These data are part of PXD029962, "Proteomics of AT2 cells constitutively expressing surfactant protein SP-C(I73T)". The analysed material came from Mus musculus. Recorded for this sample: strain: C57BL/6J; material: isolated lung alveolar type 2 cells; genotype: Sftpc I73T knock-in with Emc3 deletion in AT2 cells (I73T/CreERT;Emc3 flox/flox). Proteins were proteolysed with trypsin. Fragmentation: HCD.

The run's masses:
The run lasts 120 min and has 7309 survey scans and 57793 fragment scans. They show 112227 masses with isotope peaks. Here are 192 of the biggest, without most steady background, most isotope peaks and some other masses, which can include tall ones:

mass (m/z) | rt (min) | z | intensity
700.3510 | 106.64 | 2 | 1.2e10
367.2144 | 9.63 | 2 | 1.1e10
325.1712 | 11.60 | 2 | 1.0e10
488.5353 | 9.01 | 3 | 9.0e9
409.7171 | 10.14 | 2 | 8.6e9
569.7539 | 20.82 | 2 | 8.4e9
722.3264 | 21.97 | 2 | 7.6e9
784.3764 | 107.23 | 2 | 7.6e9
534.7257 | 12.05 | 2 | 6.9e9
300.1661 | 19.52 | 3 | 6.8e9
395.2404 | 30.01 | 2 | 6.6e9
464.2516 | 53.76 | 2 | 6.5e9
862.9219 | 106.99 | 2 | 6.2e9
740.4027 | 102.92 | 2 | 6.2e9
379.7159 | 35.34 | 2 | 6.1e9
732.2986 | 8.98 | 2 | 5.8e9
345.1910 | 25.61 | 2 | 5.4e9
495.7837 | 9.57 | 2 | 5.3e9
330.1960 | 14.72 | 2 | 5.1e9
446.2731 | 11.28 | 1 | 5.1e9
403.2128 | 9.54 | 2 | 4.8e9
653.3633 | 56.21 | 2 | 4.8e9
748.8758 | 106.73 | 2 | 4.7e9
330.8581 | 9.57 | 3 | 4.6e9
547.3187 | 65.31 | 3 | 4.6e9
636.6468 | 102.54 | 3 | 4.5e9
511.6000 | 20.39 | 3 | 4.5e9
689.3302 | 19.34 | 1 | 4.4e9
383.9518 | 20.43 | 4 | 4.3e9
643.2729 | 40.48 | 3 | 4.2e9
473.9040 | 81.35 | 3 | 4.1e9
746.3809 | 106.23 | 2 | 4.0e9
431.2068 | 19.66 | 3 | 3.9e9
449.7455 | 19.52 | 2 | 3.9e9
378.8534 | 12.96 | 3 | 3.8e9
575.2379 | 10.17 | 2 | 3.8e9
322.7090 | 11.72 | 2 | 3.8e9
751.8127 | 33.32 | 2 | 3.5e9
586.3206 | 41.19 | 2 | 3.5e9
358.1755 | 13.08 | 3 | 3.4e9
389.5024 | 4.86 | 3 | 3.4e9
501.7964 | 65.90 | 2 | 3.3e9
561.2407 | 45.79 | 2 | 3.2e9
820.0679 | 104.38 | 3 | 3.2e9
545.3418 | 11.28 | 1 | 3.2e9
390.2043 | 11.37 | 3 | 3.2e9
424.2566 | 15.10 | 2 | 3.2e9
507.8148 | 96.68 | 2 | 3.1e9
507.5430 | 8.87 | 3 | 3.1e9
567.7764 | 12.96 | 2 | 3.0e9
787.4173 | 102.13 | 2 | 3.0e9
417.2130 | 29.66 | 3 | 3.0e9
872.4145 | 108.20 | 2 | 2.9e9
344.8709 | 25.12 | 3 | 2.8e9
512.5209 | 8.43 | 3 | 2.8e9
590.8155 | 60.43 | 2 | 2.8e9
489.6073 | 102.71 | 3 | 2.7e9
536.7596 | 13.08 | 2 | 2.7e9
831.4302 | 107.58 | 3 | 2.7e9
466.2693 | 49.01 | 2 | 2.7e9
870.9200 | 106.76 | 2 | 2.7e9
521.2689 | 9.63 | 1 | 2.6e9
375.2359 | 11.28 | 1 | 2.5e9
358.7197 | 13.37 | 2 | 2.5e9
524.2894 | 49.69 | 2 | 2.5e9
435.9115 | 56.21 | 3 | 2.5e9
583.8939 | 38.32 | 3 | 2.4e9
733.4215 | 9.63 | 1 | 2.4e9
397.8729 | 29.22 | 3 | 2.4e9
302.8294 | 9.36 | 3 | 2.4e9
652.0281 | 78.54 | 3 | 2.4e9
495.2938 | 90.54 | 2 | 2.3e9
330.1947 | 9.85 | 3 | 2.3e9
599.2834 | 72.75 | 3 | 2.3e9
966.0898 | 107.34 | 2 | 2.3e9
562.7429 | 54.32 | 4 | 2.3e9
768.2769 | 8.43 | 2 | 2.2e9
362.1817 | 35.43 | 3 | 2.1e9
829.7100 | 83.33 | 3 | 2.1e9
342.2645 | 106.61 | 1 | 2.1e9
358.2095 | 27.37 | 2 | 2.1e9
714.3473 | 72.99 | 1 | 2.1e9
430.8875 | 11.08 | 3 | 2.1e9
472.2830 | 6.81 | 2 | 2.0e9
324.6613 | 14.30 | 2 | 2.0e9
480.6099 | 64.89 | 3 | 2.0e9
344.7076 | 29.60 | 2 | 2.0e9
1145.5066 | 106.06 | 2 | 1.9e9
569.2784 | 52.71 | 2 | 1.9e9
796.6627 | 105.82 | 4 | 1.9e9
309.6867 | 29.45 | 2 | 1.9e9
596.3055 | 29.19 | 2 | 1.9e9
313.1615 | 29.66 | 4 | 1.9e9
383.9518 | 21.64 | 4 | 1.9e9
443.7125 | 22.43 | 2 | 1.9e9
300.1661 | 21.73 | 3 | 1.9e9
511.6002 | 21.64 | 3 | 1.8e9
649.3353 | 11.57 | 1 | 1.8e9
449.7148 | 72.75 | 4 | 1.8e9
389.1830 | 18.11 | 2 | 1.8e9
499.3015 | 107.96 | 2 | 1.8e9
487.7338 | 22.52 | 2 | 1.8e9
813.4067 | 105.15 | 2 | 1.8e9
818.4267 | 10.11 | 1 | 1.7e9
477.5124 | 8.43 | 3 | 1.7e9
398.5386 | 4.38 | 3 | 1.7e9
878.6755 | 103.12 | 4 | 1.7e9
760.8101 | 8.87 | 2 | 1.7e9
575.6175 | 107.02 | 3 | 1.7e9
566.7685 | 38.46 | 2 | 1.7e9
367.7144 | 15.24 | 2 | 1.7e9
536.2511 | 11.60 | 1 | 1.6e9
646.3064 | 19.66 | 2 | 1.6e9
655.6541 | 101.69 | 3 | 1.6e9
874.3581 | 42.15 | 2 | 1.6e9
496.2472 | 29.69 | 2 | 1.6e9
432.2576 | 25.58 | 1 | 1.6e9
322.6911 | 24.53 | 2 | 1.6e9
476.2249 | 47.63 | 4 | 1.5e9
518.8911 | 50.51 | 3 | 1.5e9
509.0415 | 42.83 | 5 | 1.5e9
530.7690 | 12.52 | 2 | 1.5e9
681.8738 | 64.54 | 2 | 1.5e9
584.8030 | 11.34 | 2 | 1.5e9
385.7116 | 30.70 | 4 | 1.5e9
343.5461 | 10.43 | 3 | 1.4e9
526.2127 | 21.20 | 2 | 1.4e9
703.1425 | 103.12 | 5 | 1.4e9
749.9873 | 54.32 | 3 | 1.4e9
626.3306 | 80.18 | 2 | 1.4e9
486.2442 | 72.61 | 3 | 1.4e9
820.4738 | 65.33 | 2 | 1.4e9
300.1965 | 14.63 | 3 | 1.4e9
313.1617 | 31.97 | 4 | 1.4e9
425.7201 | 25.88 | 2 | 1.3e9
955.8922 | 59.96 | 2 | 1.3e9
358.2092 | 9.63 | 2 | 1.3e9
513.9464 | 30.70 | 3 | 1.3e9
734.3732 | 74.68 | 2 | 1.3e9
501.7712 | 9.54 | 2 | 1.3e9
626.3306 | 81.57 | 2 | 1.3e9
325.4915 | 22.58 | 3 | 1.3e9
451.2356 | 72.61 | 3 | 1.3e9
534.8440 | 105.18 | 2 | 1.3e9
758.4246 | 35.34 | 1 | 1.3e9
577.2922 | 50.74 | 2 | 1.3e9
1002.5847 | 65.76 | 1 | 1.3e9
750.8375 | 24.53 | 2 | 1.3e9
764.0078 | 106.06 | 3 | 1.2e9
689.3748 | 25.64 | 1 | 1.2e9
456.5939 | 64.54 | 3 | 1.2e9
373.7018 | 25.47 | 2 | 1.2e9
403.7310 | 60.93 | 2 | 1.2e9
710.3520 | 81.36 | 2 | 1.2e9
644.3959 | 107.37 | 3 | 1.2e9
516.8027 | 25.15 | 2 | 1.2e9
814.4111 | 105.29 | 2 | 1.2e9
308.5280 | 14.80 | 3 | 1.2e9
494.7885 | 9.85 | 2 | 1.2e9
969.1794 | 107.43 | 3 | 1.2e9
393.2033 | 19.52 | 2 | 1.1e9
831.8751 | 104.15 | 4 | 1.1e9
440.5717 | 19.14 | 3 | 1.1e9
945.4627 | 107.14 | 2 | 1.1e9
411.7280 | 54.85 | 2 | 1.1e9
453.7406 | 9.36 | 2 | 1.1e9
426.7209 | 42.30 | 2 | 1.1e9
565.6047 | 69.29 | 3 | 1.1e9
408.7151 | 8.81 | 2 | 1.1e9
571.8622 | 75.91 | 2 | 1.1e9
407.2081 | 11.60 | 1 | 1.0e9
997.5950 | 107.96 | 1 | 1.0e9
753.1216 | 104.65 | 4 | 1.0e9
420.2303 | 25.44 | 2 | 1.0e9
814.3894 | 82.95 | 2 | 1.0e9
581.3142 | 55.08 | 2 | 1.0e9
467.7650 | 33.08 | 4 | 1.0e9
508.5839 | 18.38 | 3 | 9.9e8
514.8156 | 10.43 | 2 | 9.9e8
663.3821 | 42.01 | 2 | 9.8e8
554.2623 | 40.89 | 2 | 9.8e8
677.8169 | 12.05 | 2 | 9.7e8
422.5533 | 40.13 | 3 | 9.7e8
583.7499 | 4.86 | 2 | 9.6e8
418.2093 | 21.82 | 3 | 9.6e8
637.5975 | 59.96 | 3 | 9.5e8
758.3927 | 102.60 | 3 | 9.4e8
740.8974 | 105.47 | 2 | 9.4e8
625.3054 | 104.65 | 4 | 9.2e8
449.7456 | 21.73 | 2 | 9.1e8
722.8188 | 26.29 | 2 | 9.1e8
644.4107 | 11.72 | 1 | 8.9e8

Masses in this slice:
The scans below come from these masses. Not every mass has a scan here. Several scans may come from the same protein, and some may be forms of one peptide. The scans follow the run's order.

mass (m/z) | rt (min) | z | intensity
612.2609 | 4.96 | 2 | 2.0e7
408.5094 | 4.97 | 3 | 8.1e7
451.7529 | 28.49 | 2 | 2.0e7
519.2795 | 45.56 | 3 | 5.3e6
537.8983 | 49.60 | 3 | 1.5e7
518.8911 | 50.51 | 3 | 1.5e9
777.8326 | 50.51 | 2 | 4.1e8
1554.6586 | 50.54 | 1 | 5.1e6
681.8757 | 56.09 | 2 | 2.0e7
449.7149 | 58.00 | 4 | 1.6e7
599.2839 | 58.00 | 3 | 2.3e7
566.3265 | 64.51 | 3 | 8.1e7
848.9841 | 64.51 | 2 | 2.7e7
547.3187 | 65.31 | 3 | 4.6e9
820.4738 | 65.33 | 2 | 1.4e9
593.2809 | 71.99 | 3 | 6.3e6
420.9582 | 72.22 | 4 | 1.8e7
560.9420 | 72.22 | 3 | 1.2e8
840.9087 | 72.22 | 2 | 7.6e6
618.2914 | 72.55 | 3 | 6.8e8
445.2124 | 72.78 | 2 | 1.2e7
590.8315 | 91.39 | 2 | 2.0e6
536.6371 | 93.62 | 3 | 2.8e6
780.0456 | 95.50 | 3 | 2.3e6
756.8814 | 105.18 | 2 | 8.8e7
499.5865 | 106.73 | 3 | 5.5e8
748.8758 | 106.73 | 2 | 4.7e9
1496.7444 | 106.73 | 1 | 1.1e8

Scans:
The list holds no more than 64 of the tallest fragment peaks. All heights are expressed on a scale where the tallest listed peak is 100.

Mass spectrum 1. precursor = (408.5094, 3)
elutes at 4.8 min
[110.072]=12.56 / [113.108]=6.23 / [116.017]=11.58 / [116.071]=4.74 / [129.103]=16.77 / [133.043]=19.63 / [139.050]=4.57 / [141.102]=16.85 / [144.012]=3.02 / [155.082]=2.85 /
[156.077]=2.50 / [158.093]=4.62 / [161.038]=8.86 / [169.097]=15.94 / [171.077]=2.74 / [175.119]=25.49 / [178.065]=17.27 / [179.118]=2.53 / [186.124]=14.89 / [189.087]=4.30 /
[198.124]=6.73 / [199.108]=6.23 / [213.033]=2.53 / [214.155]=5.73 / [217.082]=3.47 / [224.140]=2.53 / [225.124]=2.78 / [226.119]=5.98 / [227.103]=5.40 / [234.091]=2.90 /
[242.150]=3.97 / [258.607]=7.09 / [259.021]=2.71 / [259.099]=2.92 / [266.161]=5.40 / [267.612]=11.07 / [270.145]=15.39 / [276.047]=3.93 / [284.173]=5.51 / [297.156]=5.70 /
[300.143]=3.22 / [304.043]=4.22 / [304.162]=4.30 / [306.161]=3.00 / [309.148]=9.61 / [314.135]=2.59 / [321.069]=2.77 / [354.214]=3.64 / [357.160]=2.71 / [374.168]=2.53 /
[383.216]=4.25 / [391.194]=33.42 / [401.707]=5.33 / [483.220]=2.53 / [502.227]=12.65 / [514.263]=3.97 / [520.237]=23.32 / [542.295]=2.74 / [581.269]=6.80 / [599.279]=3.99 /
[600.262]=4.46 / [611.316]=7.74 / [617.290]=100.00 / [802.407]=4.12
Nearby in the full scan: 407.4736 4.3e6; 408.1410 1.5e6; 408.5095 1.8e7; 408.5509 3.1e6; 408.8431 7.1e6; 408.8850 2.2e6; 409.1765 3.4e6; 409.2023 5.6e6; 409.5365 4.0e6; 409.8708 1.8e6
Best hit: C[Carbamidomethyl]C[Carbamidomethyl]TK[Carbamidomethyl]PESER
Confidence in the match: 90%
Protein: Albumin (ALB, P02769, Bos taurus), a common contaminant
Annotated peaks: y5 (617.290); y3 (391.194); y1 (175.119); y4 (520.237); a1 (133.043); y4-H2O (502.227); y5²⁺ (309.148); PE-CO internal (199.108); PE internal (227.103); y6²⁺ (401.707); y1-NH3 (158.093); y5-NH3 (600.262); y2 (304.162); ES-CO internal (189.087); y6 (802.407); y5-H2O (599.279); ES internal (217.082); y5-H2O²⁺ (300.143); b2 (321.069); PES internal (314.135); y3-NH3 (374.168)

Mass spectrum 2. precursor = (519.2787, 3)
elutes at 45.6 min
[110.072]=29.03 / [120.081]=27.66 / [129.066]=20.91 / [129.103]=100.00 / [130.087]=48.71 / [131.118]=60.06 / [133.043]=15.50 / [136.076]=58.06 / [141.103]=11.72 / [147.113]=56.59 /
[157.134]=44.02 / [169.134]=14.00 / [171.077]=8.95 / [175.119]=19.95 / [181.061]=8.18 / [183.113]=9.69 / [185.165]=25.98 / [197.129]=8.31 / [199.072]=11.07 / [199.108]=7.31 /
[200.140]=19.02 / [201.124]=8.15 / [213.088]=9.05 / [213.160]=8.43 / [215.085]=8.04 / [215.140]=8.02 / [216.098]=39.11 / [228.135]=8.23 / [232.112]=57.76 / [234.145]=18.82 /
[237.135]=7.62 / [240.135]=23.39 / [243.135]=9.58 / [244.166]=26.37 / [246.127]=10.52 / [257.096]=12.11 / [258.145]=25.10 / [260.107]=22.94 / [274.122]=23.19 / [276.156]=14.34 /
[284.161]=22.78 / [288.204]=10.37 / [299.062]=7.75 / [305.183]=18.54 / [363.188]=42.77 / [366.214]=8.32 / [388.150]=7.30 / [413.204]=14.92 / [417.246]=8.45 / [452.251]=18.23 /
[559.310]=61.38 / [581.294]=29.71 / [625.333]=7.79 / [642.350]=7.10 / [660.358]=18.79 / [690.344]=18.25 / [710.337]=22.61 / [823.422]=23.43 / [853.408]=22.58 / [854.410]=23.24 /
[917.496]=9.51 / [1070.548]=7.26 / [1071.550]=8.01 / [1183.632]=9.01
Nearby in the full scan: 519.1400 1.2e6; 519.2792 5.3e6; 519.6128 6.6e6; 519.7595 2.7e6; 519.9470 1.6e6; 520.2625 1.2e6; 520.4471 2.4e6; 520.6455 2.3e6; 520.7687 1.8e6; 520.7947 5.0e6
Best hit: LC[Carbamidomethyl]VLH[Oxidation]EKTPVSEK
Confidence in the match: 90%
Protein: Albumin (ALB, P02769, Bos taurus), a common contaminant
Annotated peaks: y1-H2O (129.103); y5 (559.310); y1 (147.113); y1-NH3 (130.087); y3 (363.188); imm(H) (110.072); y2-H2O (258.145); b2 (274.122); PVS internal (284.161); y6 (660.358); imm(C(cam)) (133.043); PVSE internal (413.204); y2 (276.156); a2 (246.127); y8 (917.496); y10 (1183.632); VLH[Oxidation] internal (366.214); y9 M+1 (1071.550); y9 (1070.548); y6-H2O (642.350)

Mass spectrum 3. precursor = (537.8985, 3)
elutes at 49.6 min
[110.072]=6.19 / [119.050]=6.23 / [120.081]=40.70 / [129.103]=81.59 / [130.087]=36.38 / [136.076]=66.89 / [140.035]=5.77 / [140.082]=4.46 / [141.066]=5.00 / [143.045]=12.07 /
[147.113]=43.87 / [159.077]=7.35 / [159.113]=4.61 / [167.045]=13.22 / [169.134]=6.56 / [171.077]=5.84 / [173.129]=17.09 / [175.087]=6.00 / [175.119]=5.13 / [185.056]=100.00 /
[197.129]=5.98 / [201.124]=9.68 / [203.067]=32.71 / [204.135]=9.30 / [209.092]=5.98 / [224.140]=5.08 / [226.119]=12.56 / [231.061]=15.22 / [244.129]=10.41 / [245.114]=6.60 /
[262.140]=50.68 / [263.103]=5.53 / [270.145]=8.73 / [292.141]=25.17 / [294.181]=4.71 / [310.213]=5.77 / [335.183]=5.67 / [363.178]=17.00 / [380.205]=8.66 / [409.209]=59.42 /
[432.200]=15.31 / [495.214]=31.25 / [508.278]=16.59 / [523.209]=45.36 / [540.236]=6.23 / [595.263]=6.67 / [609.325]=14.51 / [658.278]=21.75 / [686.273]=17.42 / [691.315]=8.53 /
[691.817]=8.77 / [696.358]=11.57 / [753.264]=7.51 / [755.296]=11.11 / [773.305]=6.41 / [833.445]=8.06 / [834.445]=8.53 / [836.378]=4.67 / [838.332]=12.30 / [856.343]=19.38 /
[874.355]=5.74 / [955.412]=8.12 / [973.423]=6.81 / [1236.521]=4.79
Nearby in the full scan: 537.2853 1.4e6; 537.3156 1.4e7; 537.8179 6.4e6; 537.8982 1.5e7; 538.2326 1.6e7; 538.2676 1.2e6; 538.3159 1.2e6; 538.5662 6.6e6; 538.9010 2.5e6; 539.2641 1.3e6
Best hit: DDPH[Carbamidomethyl]AC[Carbamidomethyl]YSTVFDK
Confidence in the match: 70%
Protein: Albumin (ALB, P02769, Bos taurus), a common contaminant, if the peptide is right
Annotated peaks: y1-H2O (129.103); imm(Y) (136.076); y3 (409.209); y2 (262.140); PH[Carbamidomethyl]AC[Carbamidomethyl] internal (523.209); y1 (147.113); imm(F) (120.081); y1-NH3 (130.087); a2 (203.067); PH[Carbamidomethyl]AC[Carbamidomethyl]Y internal (686.273); PH[Carbamidomethyl]A internal (363.178); y4 (508.278); b2 (231.061); y5 (609.325); y6 (696.358); y2-H2O (244.129); y11²⁺ M+1 (691.817); y11²⁺ (691.315); b6 (753.264); y2-NH3 (245.114); PH[Carbamidomethyl]AC[Carbamidomethyl]YS internal (773.305); imm(H) (110.072)

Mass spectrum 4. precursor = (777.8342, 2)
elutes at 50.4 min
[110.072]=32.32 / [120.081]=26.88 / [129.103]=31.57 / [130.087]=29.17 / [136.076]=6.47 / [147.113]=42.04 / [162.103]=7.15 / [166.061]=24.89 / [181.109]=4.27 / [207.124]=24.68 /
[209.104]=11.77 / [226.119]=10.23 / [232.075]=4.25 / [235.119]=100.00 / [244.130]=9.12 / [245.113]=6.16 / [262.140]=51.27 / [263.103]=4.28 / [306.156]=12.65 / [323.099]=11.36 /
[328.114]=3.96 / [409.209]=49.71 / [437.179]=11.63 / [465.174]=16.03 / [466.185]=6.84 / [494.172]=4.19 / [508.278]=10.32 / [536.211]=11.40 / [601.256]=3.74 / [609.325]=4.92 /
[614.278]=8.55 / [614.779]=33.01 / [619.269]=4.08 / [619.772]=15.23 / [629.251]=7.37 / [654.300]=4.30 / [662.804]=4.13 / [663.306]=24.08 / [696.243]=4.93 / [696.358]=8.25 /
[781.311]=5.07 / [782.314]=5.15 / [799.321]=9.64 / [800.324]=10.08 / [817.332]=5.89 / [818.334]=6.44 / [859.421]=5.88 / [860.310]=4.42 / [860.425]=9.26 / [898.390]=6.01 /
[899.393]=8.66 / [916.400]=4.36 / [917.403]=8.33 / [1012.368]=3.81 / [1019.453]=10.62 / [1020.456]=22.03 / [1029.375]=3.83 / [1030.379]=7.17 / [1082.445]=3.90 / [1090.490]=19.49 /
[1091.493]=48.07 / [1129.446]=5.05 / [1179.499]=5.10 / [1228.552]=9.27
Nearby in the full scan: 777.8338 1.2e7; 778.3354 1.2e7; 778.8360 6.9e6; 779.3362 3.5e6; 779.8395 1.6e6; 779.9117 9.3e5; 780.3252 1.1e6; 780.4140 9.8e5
Best hit: DDPHAC[Carbamidomethyl]YSTVFDK
Confidence in the match: 99%
Protein: Albumin (ALB, P02769, Bos taurus), a common contaminant
Annotated peaks: PH internal (235.119); y2 (262.140); y3 (409.209); y1 (147.113); imm(H) (110.072); y1-H2O (129.103); y1-NH3 (130.087); imm(F) (120.081); PH-CO internal (207.124); y9 (1090.490); b4 (465.174); PHA internal (306.156); HA internal (209.104); a4 (437.179); b5 (536.211); y8 (1019.453); y4 (508.278); y2-H2O (244.130); y10²⁺ (614.278); y6 (696.358); PHAC[Carbamidomethyl]Y internal (629.251); PHAC[Carbamidomethyl] internal (466.185); imm(Y) (136.076); y2-NH3 (245.113); y7 (859.421); b6 (696.243); y5 (609.325); FD internal (263.103); HA-CO internal (181.109); AC[Carbamidomethyl] internal (232.075); y11²⁺ (662.804); b3 (328.114); b9-H2O (1029.375)

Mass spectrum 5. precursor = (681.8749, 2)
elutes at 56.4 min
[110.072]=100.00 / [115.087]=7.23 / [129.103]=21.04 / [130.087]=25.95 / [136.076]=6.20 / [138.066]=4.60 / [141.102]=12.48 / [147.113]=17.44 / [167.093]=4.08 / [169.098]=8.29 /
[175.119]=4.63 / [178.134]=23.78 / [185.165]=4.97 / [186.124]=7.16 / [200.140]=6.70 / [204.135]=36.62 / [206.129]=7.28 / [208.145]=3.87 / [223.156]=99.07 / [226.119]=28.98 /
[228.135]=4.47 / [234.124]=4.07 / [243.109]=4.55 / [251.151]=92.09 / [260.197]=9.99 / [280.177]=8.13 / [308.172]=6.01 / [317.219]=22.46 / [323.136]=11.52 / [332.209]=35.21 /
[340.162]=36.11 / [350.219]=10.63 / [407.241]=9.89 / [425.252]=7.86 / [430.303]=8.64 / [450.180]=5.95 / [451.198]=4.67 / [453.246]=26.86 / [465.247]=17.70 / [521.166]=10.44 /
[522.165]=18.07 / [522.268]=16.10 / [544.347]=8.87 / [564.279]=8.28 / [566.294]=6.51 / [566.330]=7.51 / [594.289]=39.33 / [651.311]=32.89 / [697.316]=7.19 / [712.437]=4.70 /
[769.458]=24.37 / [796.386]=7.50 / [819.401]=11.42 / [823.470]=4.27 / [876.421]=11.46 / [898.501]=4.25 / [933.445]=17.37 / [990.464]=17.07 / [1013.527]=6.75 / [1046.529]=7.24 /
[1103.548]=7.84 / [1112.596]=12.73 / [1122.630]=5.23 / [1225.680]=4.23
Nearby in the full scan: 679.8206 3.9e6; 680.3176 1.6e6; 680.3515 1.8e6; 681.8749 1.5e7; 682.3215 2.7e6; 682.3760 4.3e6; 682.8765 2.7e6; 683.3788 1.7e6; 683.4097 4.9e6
Best hit: unassigned

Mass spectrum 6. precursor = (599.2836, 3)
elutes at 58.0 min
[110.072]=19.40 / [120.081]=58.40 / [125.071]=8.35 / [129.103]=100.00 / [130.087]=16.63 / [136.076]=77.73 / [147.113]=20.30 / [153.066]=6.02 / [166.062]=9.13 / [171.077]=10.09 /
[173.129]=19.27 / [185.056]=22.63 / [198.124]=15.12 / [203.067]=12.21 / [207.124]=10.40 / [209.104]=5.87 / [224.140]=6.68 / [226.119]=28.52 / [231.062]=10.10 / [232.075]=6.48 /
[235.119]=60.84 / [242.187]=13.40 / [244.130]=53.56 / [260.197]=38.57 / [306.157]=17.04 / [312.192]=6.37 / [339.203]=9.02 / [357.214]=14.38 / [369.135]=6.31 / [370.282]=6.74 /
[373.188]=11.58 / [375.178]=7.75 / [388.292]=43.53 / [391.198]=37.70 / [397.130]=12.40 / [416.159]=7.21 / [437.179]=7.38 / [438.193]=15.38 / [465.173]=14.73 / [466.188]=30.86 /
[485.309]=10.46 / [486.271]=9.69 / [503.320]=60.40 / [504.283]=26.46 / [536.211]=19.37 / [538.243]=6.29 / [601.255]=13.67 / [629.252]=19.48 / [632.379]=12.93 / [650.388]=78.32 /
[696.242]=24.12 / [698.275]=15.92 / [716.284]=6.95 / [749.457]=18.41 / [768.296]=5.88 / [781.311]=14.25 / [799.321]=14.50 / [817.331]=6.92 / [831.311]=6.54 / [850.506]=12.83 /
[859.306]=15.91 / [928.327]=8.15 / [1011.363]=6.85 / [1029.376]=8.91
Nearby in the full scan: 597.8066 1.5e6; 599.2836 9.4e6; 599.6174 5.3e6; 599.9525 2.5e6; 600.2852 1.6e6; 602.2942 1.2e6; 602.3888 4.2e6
Against scan 4, the neutral mass is about 241.18 Da heavier. Shared peaks include that scan's b4, b5, b6 and y1. Shifted by that mass: that scan's y2 to 503.320 (y4 here), y3 to 650.388 (y5 here), y4 to 749.457 (y6 here), y5 to 850.506 (y7 here).
Best hit: DDPHAC[Carbamidomethyl]YSTVFDKLK
Confidence in the match: 99%
Protein: Albumin (ALB, P02769, Bos taurus), a common contaminant
Annotated peaks: y1-H2O (129.103); y5 (650.388); imm(Y) (136.076); PH internal (235.119); y4 (503.320); imm(F) (120.081); DK internal (244.130); y3 (388.292); y2 (260.197); FDK internal (391.198); PHAC[Carbamidomethyl] internal (466.188); FDKL internal (504.283); b6 (696.242); y1 (147.113); PHAC[Carbamidomethyl]Y internal (629.252); imm(H) (110.072); b5 (536.211); y6 (749.457); PHA internal (306.157); y1-NH3 (130.087); b7 (859.306); b4 (465.173); DKL internal (357.214); y2-H2O (242.187); y5-H2O (632.379); y7 (850.506); a2 (203.067); y4-H2O (485.309); PH-CO internal (207.124); b2 (231.062); b9-H2O (1029.376); b8-H2O (928.327); a4 (437.179); PHAC[Carbamidomethyl]YS internal (716.284); y3-H2O (370.282); a7 (831.311); AC[Carbamidomethyl] internal (232.075); HAC[Carbamidomethyl] internal (369.135); HA internal (209.104)

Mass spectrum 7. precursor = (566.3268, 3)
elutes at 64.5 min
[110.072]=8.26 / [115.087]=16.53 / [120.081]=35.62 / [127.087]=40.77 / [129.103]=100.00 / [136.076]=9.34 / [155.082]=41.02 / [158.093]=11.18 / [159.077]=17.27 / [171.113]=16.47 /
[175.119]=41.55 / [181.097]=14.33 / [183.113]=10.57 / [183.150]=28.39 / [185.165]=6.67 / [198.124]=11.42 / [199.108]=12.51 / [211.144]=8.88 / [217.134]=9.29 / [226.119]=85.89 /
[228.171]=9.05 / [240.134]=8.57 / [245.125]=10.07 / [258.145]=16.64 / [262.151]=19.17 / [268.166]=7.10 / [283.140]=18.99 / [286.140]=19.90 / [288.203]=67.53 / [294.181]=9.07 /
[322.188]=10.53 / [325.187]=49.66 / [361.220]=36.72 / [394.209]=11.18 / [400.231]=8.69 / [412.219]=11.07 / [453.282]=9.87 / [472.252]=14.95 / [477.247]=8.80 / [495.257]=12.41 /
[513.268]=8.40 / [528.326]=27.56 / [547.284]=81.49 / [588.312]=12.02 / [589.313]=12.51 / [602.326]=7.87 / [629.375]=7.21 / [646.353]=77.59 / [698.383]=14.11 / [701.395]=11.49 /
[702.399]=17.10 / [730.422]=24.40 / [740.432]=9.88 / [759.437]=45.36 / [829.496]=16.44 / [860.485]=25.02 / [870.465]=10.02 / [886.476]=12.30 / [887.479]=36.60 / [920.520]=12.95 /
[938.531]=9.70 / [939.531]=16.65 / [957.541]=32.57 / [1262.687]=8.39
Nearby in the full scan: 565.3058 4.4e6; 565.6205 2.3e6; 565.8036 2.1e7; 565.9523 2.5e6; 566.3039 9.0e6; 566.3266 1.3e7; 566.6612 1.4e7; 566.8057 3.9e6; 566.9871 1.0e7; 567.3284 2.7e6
Best hit: KVPQVSTPTLVE[Carbamidomethyl]VSR
Confidence in the match: 90%
Protein: Albumin (ALB, P02769, Bos taurus), a common contaminant
Annotated peaks: y4 (547.284); y5 (646.353); VPQ internal (325.187); y6 (759.437); y1 (175.119); y3 (361.220); y8 (957.541); y7 (860.485); STP internal (286.140); y2 (262.151); y8-H2O (939.531); b9-H2O (920.520); y1-NH3 (158.093); PQVS internal (412.219); y2-NH3 (245.125); b7 (740.432); b4 (453.282); b9 (938.531); b2 (228.171); b2-NH3 (211.144); PQVST internal (513.268); b5-NH3²⁺ (268.166)

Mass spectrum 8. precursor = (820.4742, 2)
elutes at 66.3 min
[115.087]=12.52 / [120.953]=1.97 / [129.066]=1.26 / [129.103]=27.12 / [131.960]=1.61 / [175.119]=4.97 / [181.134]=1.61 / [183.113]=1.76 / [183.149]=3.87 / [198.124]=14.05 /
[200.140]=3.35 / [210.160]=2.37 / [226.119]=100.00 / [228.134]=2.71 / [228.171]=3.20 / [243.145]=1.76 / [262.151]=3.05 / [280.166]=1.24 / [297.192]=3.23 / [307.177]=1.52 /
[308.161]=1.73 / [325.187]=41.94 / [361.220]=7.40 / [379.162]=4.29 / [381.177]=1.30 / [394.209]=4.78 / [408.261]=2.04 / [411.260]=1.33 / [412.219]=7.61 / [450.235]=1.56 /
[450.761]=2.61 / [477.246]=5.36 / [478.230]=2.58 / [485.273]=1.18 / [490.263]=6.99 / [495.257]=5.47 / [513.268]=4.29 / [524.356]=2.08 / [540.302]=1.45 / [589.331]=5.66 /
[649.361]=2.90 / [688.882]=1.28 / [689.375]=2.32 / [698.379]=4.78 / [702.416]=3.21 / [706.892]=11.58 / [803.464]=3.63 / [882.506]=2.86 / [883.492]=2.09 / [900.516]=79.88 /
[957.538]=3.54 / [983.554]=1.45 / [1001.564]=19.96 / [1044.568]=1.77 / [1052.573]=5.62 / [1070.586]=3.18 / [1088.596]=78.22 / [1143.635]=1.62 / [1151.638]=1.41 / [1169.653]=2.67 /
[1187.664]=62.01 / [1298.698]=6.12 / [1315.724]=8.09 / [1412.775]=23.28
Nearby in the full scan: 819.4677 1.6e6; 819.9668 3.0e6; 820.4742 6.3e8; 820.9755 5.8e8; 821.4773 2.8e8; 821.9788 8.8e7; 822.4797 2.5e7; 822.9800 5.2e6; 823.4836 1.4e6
Against scan 7, this peptide measures about 57.02 Da lighter. Shared peaks include scan 7's b2, y1, y2 and y3. Moved by the same mass: that scan's y4 to 490.263, y5 to 589.331, y6 to 702.416, y7 to 803.464, y8 to 900.516.
Best hit: KVPQVSTPTLVEVSR
Confidence in the match: 99%
Protein: Albumin (ALB, P02769, Bos taurus), a common contaminant
Annotated peaks: PQ internal (226.119); y8 (900.516); y10 (1088.596); y11 (1187.664); VPQ internal (325.187); y13 (1412.775); y9 (1001.564); PQ-CO internal (198.124); y13²⁺ (706.892); y12 (1315.724); PQVS internal (412.219); y3 (361.220); y4 (490.263); y12-NH3 (1298.698); y5 (589.331); y1 (175.119); y13-NH3²⁺ (698.379); PQVST internal (513.268); y7 (803.464); QV-CO internal (200.140); y6 (702.416); b2 (228.171); y10-H2O (1070.586); y2 (262.151); y12-H2O²⁺ (649.361); y8-H2O (882.506); QV internal (228.134); y11-H2O (1169.653); y8²⁺ (450.761); b2-H2O (210.160); y8-NH3 (883.492); y9-H2O (983.554); PTLVE internal (540.302); PTLV internal (411.260)

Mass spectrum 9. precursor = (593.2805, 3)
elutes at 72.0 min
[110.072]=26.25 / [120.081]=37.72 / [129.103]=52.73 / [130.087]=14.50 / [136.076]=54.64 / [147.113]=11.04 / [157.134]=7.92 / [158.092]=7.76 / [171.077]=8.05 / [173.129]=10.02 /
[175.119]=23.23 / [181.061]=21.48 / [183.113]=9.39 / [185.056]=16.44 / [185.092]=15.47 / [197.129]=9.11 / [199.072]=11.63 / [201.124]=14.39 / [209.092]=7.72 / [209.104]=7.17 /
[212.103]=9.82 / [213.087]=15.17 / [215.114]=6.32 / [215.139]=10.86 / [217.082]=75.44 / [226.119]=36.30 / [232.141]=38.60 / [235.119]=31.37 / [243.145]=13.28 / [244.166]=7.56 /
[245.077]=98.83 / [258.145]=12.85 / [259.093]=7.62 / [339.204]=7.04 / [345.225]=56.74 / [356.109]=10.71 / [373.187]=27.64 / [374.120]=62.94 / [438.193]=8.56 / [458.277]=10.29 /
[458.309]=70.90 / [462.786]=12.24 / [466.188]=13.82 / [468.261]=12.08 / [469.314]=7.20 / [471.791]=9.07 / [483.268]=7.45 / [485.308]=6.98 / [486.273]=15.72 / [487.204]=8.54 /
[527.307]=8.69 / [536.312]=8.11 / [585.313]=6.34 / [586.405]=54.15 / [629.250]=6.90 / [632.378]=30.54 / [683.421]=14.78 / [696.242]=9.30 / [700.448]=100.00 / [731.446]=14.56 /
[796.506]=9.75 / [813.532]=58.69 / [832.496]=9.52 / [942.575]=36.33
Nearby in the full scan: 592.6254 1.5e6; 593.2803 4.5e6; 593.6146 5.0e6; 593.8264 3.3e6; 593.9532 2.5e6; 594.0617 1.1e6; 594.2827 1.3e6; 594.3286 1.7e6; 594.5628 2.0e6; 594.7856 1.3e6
Best hit: DDPHAC[Carbamidomethyl]YSTVFD[Dehydrated]KLK
Confidence in the match: 35%
Protein: Albumin (ALB, P02769, Bos taurus), a common contaminant, if the peptide is right
Annotated peaks: imm(Y) (136.076); y1-H2O (129.103); imm(F) (120.081); y5 (632.378); imm(H) (110.072); y6 (731.446); y1-NH3 (130.087); y1 (147.113); y7 (832.496); b6 (696.242); y4 (485.308)

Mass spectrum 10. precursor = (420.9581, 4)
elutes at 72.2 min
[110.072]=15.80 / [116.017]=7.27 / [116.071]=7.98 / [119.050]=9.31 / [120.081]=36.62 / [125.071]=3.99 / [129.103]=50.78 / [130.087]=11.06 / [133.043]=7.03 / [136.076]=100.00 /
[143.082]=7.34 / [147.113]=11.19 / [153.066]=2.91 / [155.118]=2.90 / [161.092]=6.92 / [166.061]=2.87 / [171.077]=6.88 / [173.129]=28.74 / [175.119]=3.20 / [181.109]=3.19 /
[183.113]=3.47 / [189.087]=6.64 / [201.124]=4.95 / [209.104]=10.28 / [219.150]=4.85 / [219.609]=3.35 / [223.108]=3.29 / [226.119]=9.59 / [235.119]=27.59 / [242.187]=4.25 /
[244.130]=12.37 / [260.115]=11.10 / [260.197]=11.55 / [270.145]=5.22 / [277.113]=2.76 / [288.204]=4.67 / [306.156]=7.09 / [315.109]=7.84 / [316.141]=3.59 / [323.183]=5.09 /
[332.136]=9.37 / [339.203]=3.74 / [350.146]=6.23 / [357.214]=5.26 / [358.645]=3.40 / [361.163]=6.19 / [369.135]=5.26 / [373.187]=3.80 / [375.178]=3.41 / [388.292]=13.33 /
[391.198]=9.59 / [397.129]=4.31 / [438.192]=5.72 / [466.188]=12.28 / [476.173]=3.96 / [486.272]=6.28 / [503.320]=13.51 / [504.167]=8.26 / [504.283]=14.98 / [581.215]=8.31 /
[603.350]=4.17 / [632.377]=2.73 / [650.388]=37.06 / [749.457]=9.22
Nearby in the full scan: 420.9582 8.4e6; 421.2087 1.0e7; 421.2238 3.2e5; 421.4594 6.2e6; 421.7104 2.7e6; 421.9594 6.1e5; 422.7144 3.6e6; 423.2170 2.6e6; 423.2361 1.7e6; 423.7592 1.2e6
Compared with scan 6, the neutral mass is about 115.03 Da lighter. The peaks in common include scan 6's y1, y2, y3, y4, y5 and y6. Shifted by that mass: scan 6's b4 to 350.146 (b3 here), b6 to 581.215 (b5 here).
Best hit: DPHAC[Carbamidomethyl]YSTVFDKLK
Confidence in the match: 99%
Protein: Albumin (ALB, P02769, Bos taurus), a common contaminant
Annotated peaks: imm(Y) (136.076); y1-H2O (129.103); y5 (650.388); imm(F) (120.081); TV-CO internal (173.129); PH internal (235.119); imm(H) (110.072); FDKL internal (504.283); y4 (503.320); y3 (388.292); DK internal (244.130); PHAC[Carbamidomethyl] internal (466.188); y2 (260.197); y1 (147.113); y1-NH3 (130.087); HA internal (209.104); FDK internal (391.198); b3-H2O (332.136); y6 (749.457); b5 (581.215); PHA internal (306.156); imm(C(cam)) (133.043); ST-CO internal (161.092); ST-H2O internal (171.077); ST internal (189.087); b3 (350.146); DKL internal (357.214); HAC[Carbamidomethyl] internal (369.135); TV internal (201.124); y2-H2O (242.187); TV-H2O internal (183.113); HA-CO internal (181.109); y5-H2O (632.377)

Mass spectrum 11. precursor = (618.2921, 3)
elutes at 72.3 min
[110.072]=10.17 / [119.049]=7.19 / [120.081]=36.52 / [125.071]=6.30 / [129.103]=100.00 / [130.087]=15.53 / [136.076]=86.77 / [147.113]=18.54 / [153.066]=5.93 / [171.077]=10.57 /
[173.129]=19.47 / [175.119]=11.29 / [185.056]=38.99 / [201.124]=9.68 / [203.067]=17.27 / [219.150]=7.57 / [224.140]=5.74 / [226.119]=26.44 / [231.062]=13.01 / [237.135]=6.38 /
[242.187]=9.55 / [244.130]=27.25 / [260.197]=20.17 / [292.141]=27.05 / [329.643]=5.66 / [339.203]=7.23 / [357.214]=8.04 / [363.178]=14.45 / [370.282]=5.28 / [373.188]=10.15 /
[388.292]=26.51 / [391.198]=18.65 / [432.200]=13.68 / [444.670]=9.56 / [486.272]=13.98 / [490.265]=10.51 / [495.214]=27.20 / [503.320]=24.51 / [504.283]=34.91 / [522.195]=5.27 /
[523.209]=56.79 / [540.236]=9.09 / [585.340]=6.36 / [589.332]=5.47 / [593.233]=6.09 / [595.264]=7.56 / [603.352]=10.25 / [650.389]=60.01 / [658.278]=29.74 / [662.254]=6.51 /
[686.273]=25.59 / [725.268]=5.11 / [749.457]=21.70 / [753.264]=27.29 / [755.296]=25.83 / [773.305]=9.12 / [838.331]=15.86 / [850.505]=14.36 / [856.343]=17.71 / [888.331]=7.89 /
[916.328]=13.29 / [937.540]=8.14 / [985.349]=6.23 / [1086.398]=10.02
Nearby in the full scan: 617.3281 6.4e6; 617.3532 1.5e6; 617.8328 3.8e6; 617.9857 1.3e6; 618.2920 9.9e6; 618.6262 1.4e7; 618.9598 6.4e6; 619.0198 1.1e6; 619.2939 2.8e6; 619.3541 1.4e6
Relative to scan 6, the neutral mass is about 57.03 Da heavier. Shared peaks include that scan's b2, y1, y2, y3, y4, y5, y6 and y7. Shifted by that mass: that scan's b4 to 522.195, b5 to 593.233, b6 to 753.264, b7 to 916.328.
Best hit: DDPH[Carbamidomethyl]AC[Carbamidomethyl]YSTVFDKLK
Confidence in the match: 70%
Protein: Albumin (ALB, P02769, Bos taurus), a common contaminant, if the peptide is right
Annotated peaks: y1-H2O (129.103); imm(Y) (136.076); y5 (650.389); PH[Carbamidomethyl]AC[Carbamidomethyl] internal (523.209); imm(F) (120.081); FDKL internal (504.283); b6 (753.264); y3 (388.292); PH[Carbamidomethyl]AC[Carbamidomethyl]Y internal (686.273); y4 (503.320); y6 (749.457); y2 (260.197); FDK internal (391.198); y1 (147.113); a2 (203.067); y1-NH3 (130.087); PH[Carbamidomethyl]A internal (363.178); y7 (850.505); b7 (916.328); b2 (231.062); VFDK internal (490.265); imm(H) (110.072); b9-H2O (1086.398); y2-H2O (242.187); PH[Carbamidomethyl]AC[Carbamidomethyl]YS internal (773.305); y8 (937.540); DKL internal (357.214); a7 (888.331); b8-H2O (985.349); b5 (593.233); y3-H2O (370.282); b4 (522.195); a6 (725.268)

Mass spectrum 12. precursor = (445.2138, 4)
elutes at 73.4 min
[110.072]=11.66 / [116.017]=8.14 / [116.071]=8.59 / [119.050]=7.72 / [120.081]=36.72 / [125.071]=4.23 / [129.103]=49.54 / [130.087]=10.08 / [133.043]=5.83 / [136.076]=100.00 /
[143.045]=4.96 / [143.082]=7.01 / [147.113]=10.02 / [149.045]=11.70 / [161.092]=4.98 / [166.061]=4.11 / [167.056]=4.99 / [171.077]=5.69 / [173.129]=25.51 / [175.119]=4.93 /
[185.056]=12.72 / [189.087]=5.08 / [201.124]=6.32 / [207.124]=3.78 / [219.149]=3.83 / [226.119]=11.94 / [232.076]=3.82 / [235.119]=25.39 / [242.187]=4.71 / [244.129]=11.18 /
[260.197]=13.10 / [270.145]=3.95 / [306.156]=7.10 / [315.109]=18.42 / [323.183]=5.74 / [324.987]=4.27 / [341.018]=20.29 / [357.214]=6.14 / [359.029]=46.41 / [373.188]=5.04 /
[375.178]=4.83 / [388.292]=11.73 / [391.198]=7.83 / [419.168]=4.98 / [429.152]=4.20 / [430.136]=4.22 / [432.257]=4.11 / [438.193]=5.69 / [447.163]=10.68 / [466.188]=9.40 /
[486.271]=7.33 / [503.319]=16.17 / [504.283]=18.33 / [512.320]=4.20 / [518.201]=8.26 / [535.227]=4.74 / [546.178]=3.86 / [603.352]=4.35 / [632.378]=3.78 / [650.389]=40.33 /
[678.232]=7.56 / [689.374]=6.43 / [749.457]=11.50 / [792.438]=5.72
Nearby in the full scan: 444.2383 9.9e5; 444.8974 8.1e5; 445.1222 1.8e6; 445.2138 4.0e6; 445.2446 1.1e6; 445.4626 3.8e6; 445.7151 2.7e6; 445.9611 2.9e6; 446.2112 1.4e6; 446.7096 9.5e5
Best hit: D[Dehydrated]DPHAC[Carbamidomethyl]YSTVFDKLK
Confidence in the match: 45%
Runners-up: DD[Dehydrated]PHAC[Carbamidomethyl]YSTVFDKLK (prob. 45%)
Localization is not certain.
Protein: Albumin (ALB, P02769, Bos taurus), a common contaminant
Annotated peaks (first sequence): imm(Y) (136.076); y1-H2O (129.103); y5 (650.389); imm(F) (120.081); TV-CO internal (173.129); PH internal (235.119); FDKL internal (504.283); y4 (503.319); y2 (260.197); a2 (185.056); y3 (388.292); imm(H) (110.072); y6 (749.457); DK internal (244.129); b4 (447.163); y1-NH3 (130.087); y1 (147.113); PHAC[Carbamidomethyl] internal (466.188); b5 (518.201); FDK internal (391.198); b6 (678.232); PHA internal (306.156); TV internal (201.124); DKL internal (357.214); imm(C(cam)) (133.043); ST-H2O internal (171.077); ST internal (189.087); ST-CO internal (161.092); a4 (419.168); y2-H2O (242.187); b4-H2O (429.152); AC[Carbamidomethyl] internal (232.076); PH-CO internal (207.124); y5-H2O (632.378)

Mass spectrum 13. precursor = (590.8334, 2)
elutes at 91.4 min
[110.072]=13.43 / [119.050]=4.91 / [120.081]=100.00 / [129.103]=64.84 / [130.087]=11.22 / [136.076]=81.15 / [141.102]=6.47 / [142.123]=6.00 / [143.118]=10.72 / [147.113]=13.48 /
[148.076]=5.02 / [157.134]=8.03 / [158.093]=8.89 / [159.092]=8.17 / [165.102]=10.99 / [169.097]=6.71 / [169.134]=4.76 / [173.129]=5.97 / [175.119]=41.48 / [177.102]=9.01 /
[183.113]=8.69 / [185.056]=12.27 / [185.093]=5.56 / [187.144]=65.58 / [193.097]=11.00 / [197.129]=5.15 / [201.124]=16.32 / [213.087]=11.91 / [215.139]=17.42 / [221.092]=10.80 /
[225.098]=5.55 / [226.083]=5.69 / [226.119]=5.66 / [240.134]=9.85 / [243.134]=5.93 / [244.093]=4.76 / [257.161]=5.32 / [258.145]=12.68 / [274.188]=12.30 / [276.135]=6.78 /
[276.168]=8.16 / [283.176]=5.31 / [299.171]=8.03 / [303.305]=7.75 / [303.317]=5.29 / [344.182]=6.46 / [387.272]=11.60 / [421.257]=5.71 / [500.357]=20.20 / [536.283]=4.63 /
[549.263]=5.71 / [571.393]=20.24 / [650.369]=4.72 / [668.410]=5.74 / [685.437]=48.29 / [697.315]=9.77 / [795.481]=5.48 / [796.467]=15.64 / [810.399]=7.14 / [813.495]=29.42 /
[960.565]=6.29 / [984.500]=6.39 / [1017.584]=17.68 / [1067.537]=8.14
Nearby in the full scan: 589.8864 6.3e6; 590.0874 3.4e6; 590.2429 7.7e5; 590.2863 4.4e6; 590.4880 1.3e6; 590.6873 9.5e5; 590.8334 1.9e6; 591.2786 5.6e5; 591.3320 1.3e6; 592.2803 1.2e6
Best hit: YGFQNAILVR
Confidence in the match: 45%
Runners-up: YGFQNALIVR (prob. 45%)
The I/L forms fit the peaks equally well.
Protein: Albumin (ALB, P02769, Bos taurus), a common contaminant
Annotated peaks (first sequence): imm(F) (120.081); imm(Y) (136.076); y6 (685.437); y1 (175.119); y7 (813.495); y5 (571.393); y4 (500.357); y9 (1017.584); y7-NH3 (796.467); y2 (274.188); y3 (387.272); a2 (193.097); b2 (221.092); y1-NH3 (158.093); NAI internal (299.171); FQ internal (276.135); y8 (960.565); y6-NH3 (668.410); y2-NH3 (257.161)

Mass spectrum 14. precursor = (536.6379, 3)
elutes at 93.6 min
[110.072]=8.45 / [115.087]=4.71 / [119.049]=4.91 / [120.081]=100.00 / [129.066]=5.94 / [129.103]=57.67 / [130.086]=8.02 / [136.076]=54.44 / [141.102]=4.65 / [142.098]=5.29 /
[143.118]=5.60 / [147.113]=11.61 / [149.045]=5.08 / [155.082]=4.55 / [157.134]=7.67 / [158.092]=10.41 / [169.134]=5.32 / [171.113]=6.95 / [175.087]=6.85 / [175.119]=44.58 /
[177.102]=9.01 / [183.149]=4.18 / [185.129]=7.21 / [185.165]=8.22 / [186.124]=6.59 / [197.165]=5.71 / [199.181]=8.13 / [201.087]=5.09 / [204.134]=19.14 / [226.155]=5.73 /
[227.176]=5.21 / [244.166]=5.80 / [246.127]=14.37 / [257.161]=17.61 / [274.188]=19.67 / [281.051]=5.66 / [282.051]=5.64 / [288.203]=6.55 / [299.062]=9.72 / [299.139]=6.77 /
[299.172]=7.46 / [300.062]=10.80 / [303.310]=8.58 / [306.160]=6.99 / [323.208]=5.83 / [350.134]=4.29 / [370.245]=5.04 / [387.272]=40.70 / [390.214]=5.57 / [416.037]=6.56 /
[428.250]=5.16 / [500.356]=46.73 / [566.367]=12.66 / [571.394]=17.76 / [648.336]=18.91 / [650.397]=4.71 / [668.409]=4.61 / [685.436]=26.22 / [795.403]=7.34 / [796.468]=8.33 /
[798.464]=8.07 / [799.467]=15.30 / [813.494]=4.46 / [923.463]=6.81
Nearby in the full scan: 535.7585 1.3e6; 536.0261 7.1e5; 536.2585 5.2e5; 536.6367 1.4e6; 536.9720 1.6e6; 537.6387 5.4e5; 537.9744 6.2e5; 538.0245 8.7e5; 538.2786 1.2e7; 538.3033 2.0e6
Best hit: KLGEYGFQNAILVR
Confidence in the match: 50%
Runners-up: KLGEYGFQNALIVR (prob. 50%)
The I/L forms fit the peaks equally well.
Protein: Albumin (ALB, P02769, Bos taurus), a common contaminant
Annotated peaks (first sequence): imm(F) (120.081); imm(Y) (136.076); y4 (500.356); y1 (175.119); y3 (387.272); y6 (685.436); y2 (274.188); b6 (648.336); y5 (571.394); y2-NH3 (257.161); y1-NH3 (158.092); y7-NH3 (796.468); IL-CO internal (199.181); AI-CO internal (157.134); NAI internal (299.172); b7 (795.403); AI internal (185.129); LG internal (171.113); b8 (923.463); LG-CO internal (143.118); IL internal (227.176); b4 (428.250); y3-NH3 (370.245); b3-H2O²⁺ (141.102); y6-NH3 (668.409); y7 (813.494); GEY internal (350.134)

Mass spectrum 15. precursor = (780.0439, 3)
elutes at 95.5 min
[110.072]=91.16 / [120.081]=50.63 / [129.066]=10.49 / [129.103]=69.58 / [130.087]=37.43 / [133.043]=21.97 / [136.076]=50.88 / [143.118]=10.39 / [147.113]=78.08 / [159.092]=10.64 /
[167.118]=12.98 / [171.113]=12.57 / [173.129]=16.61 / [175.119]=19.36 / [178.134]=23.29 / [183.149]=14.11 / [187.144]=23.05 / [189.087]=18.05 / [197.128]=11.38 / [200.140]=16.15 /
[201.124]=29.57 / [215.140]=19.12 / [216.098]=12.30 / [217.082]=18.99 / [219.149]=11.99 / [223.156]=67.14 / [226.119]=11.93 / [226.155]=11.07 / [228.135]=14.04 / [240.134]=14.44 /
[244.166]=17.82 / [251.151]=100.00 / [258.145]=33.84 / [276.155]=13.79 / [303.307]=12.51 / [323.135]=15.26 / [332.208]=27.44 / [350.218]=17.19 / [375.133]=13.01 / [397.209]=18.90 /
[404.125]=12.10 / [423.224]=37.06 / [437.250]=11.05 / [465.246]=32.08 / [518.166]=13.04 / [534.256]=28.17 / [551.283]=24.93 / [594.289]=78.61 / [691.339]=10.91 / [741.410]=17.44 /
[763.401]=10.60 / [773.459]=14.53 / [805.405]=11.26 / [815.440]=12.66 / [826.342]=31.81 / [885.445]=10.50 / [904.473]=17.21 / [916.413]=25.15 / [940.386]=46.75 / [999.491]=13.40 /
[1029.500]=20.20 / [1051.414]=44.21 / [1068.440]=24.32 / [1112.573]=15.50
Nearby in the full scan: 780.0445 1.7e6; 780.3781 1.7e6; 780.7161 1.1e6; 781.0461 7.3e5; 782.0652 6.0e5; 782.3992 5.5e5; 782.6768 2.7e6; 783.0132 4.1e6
Best hit: HLVDEPQN[Ammonia-loss]LIKQNC[Carbamidomethyl]DQFEK
Confidence in the match: 45%
Runners-up: HLVDEPQ[Ammonia-loss]NLIKQNC[Carbamidomethyl]DQFEK (prob. 30%)
Localization is not certain.
Protein: Albumin (ALB, P02769, Bos taurus), a common contaminant, if the peptide is right
Annotated peaks (first sequence): b2 (251.151); imm(H) (110.072); b5 (594.289); y1 (147.113); y1-H2O (129.103); a2 (223.156); imm(F) (120.081); y7 (940.386); y8-NH3 (1051.414); y1-NH3 (130.087); y3 (423.224); y2-H2O (258.145); b4 (465.246); y6 (826.342); y4-NH3 (534.256); b3-H2O (332.208); b8 (916.413); y4 (551.283); y8 (1068.440); imm(C(cam)) (133.043); b9 (1029.500); b3 (350.218); PQN[Ammonia-loss] internal (323.135); y2 (276.155); QNC[Carbamidomethyl]D internal (518.166); C[Carbamidomethyl]DQ internal (404.125); PQ internal (226.119); a4 (437.250); b6 (691.339)

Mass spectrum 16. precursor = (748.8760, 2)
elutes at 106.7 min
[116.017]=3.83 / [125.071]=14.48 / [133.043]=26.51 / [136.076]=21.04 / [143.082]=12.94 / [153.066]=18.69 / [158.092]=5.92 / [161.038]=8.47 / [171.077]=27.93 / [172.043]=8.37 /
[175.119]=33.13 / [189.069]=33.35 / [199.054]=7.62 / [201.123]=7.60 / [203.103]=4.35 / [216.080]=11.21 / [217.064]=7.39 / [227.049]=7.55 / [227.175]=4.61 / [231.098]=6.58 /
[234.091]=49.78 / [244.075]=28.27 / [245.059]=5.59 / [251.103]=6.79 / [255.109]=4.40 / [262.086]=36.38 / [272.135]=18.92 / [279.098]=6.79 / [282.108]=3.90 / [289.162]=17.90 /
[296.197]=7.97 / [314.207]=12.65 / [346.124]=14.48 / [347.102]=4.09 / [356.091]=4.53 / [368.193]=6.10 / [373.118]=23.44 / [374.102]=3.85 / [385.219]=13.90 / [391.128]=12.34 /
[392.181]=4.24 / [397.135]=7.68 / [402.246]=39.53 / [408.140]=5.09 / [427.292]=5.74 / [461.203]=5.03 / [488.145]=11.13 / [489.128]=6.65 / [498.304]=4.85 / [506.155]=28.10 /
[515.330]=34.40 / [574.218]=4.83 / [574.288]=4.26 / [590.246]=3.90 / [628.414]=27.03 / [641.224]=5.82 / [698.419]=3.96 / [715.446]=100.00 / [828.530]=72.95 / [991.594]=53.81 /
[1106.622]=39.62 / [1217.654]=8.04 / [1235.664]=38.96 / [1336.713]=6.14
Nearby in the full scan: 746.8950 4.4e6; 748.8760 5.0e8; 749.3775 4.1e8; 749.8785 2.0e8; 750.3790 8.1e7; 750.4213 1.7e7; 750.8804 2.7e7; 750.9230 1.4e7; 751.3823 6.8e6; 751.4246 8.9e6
Best hit: C[Carbamidomethyl]TEDYLSLILNR
Confidence in the match: 99%
Protein: Albumin (ALB, P02769, Bos taurus), a common contaminant
Annotated peaks: y6 (715.446); y7 (828.530); y8 (991.594); a2 (234.091); y9 (1106.622); y3 (402.246); y10 (1235.664); b2 (262.086); y4 (515.330); y1 (175.119); b2-H2O (244.075); b4 (506.155); y5 (628.414); a1 (133.043); b3-H2O (373.118); imm(Y) (136.076); y2-NH3 (272.135); y2 (289.162); TED internal (346.124); y3-NH3 (385.219); LSL internal (314.207); b3 (391.128); b4-H2O (488.145); y10-H2O (1217.654); LSL-H2O internal (296.197); LS internal (201.123); DY internal (279.098); DY-CO internal (251.103); TE internal (231.098); y11 (1336.713); y1-NH3 (158.092); LSLI internal (427.292); EDY internal (408.140); y4-NH3 (498.304); LI internal (227.175); TE-CO internal (203.103); DYL internal (392.181); y6-NH3 (698.419)

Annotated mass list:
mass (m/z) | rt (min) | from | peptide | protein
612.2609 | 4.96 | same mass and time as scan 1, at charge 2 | C[Carbamidomethyl]C[Carbamidomethyl]TK[Carbamidomethyl]PESER | ALB of Bos taurus, a contaminant
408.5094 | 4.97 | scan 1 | C[Carbamidomethyl]C[Carbamidomethyl]TK[Carbamidomethyl]PESER | ALB of Bos taurus, a contaminant
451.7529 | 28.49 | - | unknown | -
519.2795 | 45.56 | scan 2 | LC[Carbamidomethyl]VLH[Oxidation]EKTPVSEK | ALB of Bos taurus, a contaminant
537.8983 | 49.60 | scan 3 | DDPH[Carbamidomethyl]AC[Carbamidomethyl]YSTVFDK (uncertain) | ALB of Bos taurus, a contaminant, if the peptide is right
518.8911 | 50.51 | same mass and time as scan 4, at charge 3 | DDPHAC[Carbamidomethyl]YSTVFDK | ALB of Bos taurus, a contaminant
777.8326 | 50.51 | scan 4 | DDPHAC[Carbamidomethyl]YSTVFDK | ALB of Bos taurus, a contaminant
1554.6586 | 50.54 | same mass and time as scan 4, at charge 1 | DDPHAC[Carbamidomethyl]YSTVFDK | ALB of Bos taurus, a contaminant
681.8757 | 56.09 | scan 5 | unknown | -
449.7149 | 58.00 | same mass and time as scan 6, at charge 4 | DDPHAC[Carbamidomethyl]YSTVFDKLK | ALB of Bos taurus, a contaminant
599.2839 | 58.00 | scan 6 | DDPHAC[Carbamidomethyl]YSTVFDKLK | ALB of Bos taurus, a contaminant
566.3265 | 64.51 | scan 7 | KVPQVSTPTLVE[Carbamidomethyl]VSR | ALB of Bos taurus, a contaminant
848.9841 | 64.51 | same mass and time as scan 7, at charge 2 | KVPQVSTPTLVE[Carbamidomethyl]VSR | ALB of Bos taurus, a contaminant
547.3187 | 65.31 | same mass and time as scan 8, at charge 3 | KVPQVSTPTLVEVSR | ALB of Bos taurus, a contaminant
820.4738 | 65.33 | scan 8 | KVPQVSTPTLVEVSR | ALB of Bos taurus, a contaminant
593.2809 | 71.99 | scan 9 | DDPHAC[Carbamidomethyl]YSTVFD[Dehydrated]KLK (only a guess) | ALB of Bos taurus, a contaminant, if the peptide is right
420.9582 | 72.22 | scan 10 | DPHAC[Carbamidomethyl]YSTVFDKLK | ALB of Bos taurus, a contaminant
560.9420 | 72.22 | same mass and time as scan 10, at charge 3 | DPHAC[Carbamidomethyl]YSTVFDKLK | ALB of Bos taurus, a contaminant
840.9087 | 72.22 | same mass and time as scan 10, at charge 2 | DPHAC[Carbamidomethyl]YSTVFDKLK | ALB of Bos taurus, a contaminant
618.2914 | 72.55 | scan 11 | DDPH[Carbamidomethyl]AC[Carbamidomethyl]YSTVFDKLK (uncertain) | ALB of Bos taurus, a contaminant, if the peptide is right
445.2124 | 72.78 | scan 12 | D[Dehydrated]DPHAC[Carbamidomethyl]YSTVFDKLK (site uncertain) | ALB of Bos taurus, a contaminant
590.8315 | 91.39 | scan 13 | YGFQNAILVR (I or L uncertain) | ALB of Bos taurus, a contaminant
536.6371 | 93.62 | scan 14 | KLGEYGFQNAILVR (I or L uncertain) | ALB of Bos taurus, a contaminant
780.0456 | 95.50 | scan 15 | HLVDEPQN[Ammonia-loss]LIKQNC[Carbamidomethyl]DQFEK (only a guess) | ALB of Bos taurus, a contaminant, if the peptide is right
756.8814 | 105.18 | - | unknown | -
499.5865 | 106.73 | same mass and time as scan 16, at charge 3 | C[Carbamidomethyl]TEDYLSLILNR | ALB of Bos taurus, a contaminant
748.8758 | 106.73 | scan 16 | C[Carbamidomethyl]TEDYLSLILNR | ALB of Bos taurus, a contaminant
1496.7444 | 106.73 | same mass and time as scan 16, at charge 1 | C[Carbamidomethyl]TEDYLSLILNR | ALB of Bos taurus, a contaminant

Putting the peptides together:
- Scans 1, 2, 4, 6, 7, 8, 10, 12, 13, 14 and 16: 9 peptides of Albumin (ALB, P02769, Bos taurus), a common contaminant. These scans cover residues 387-401, 420-433, 437-451, 460-468 and 471-495 of its 607 residues. Scans 3, 9, 11 and 15 may belong here too.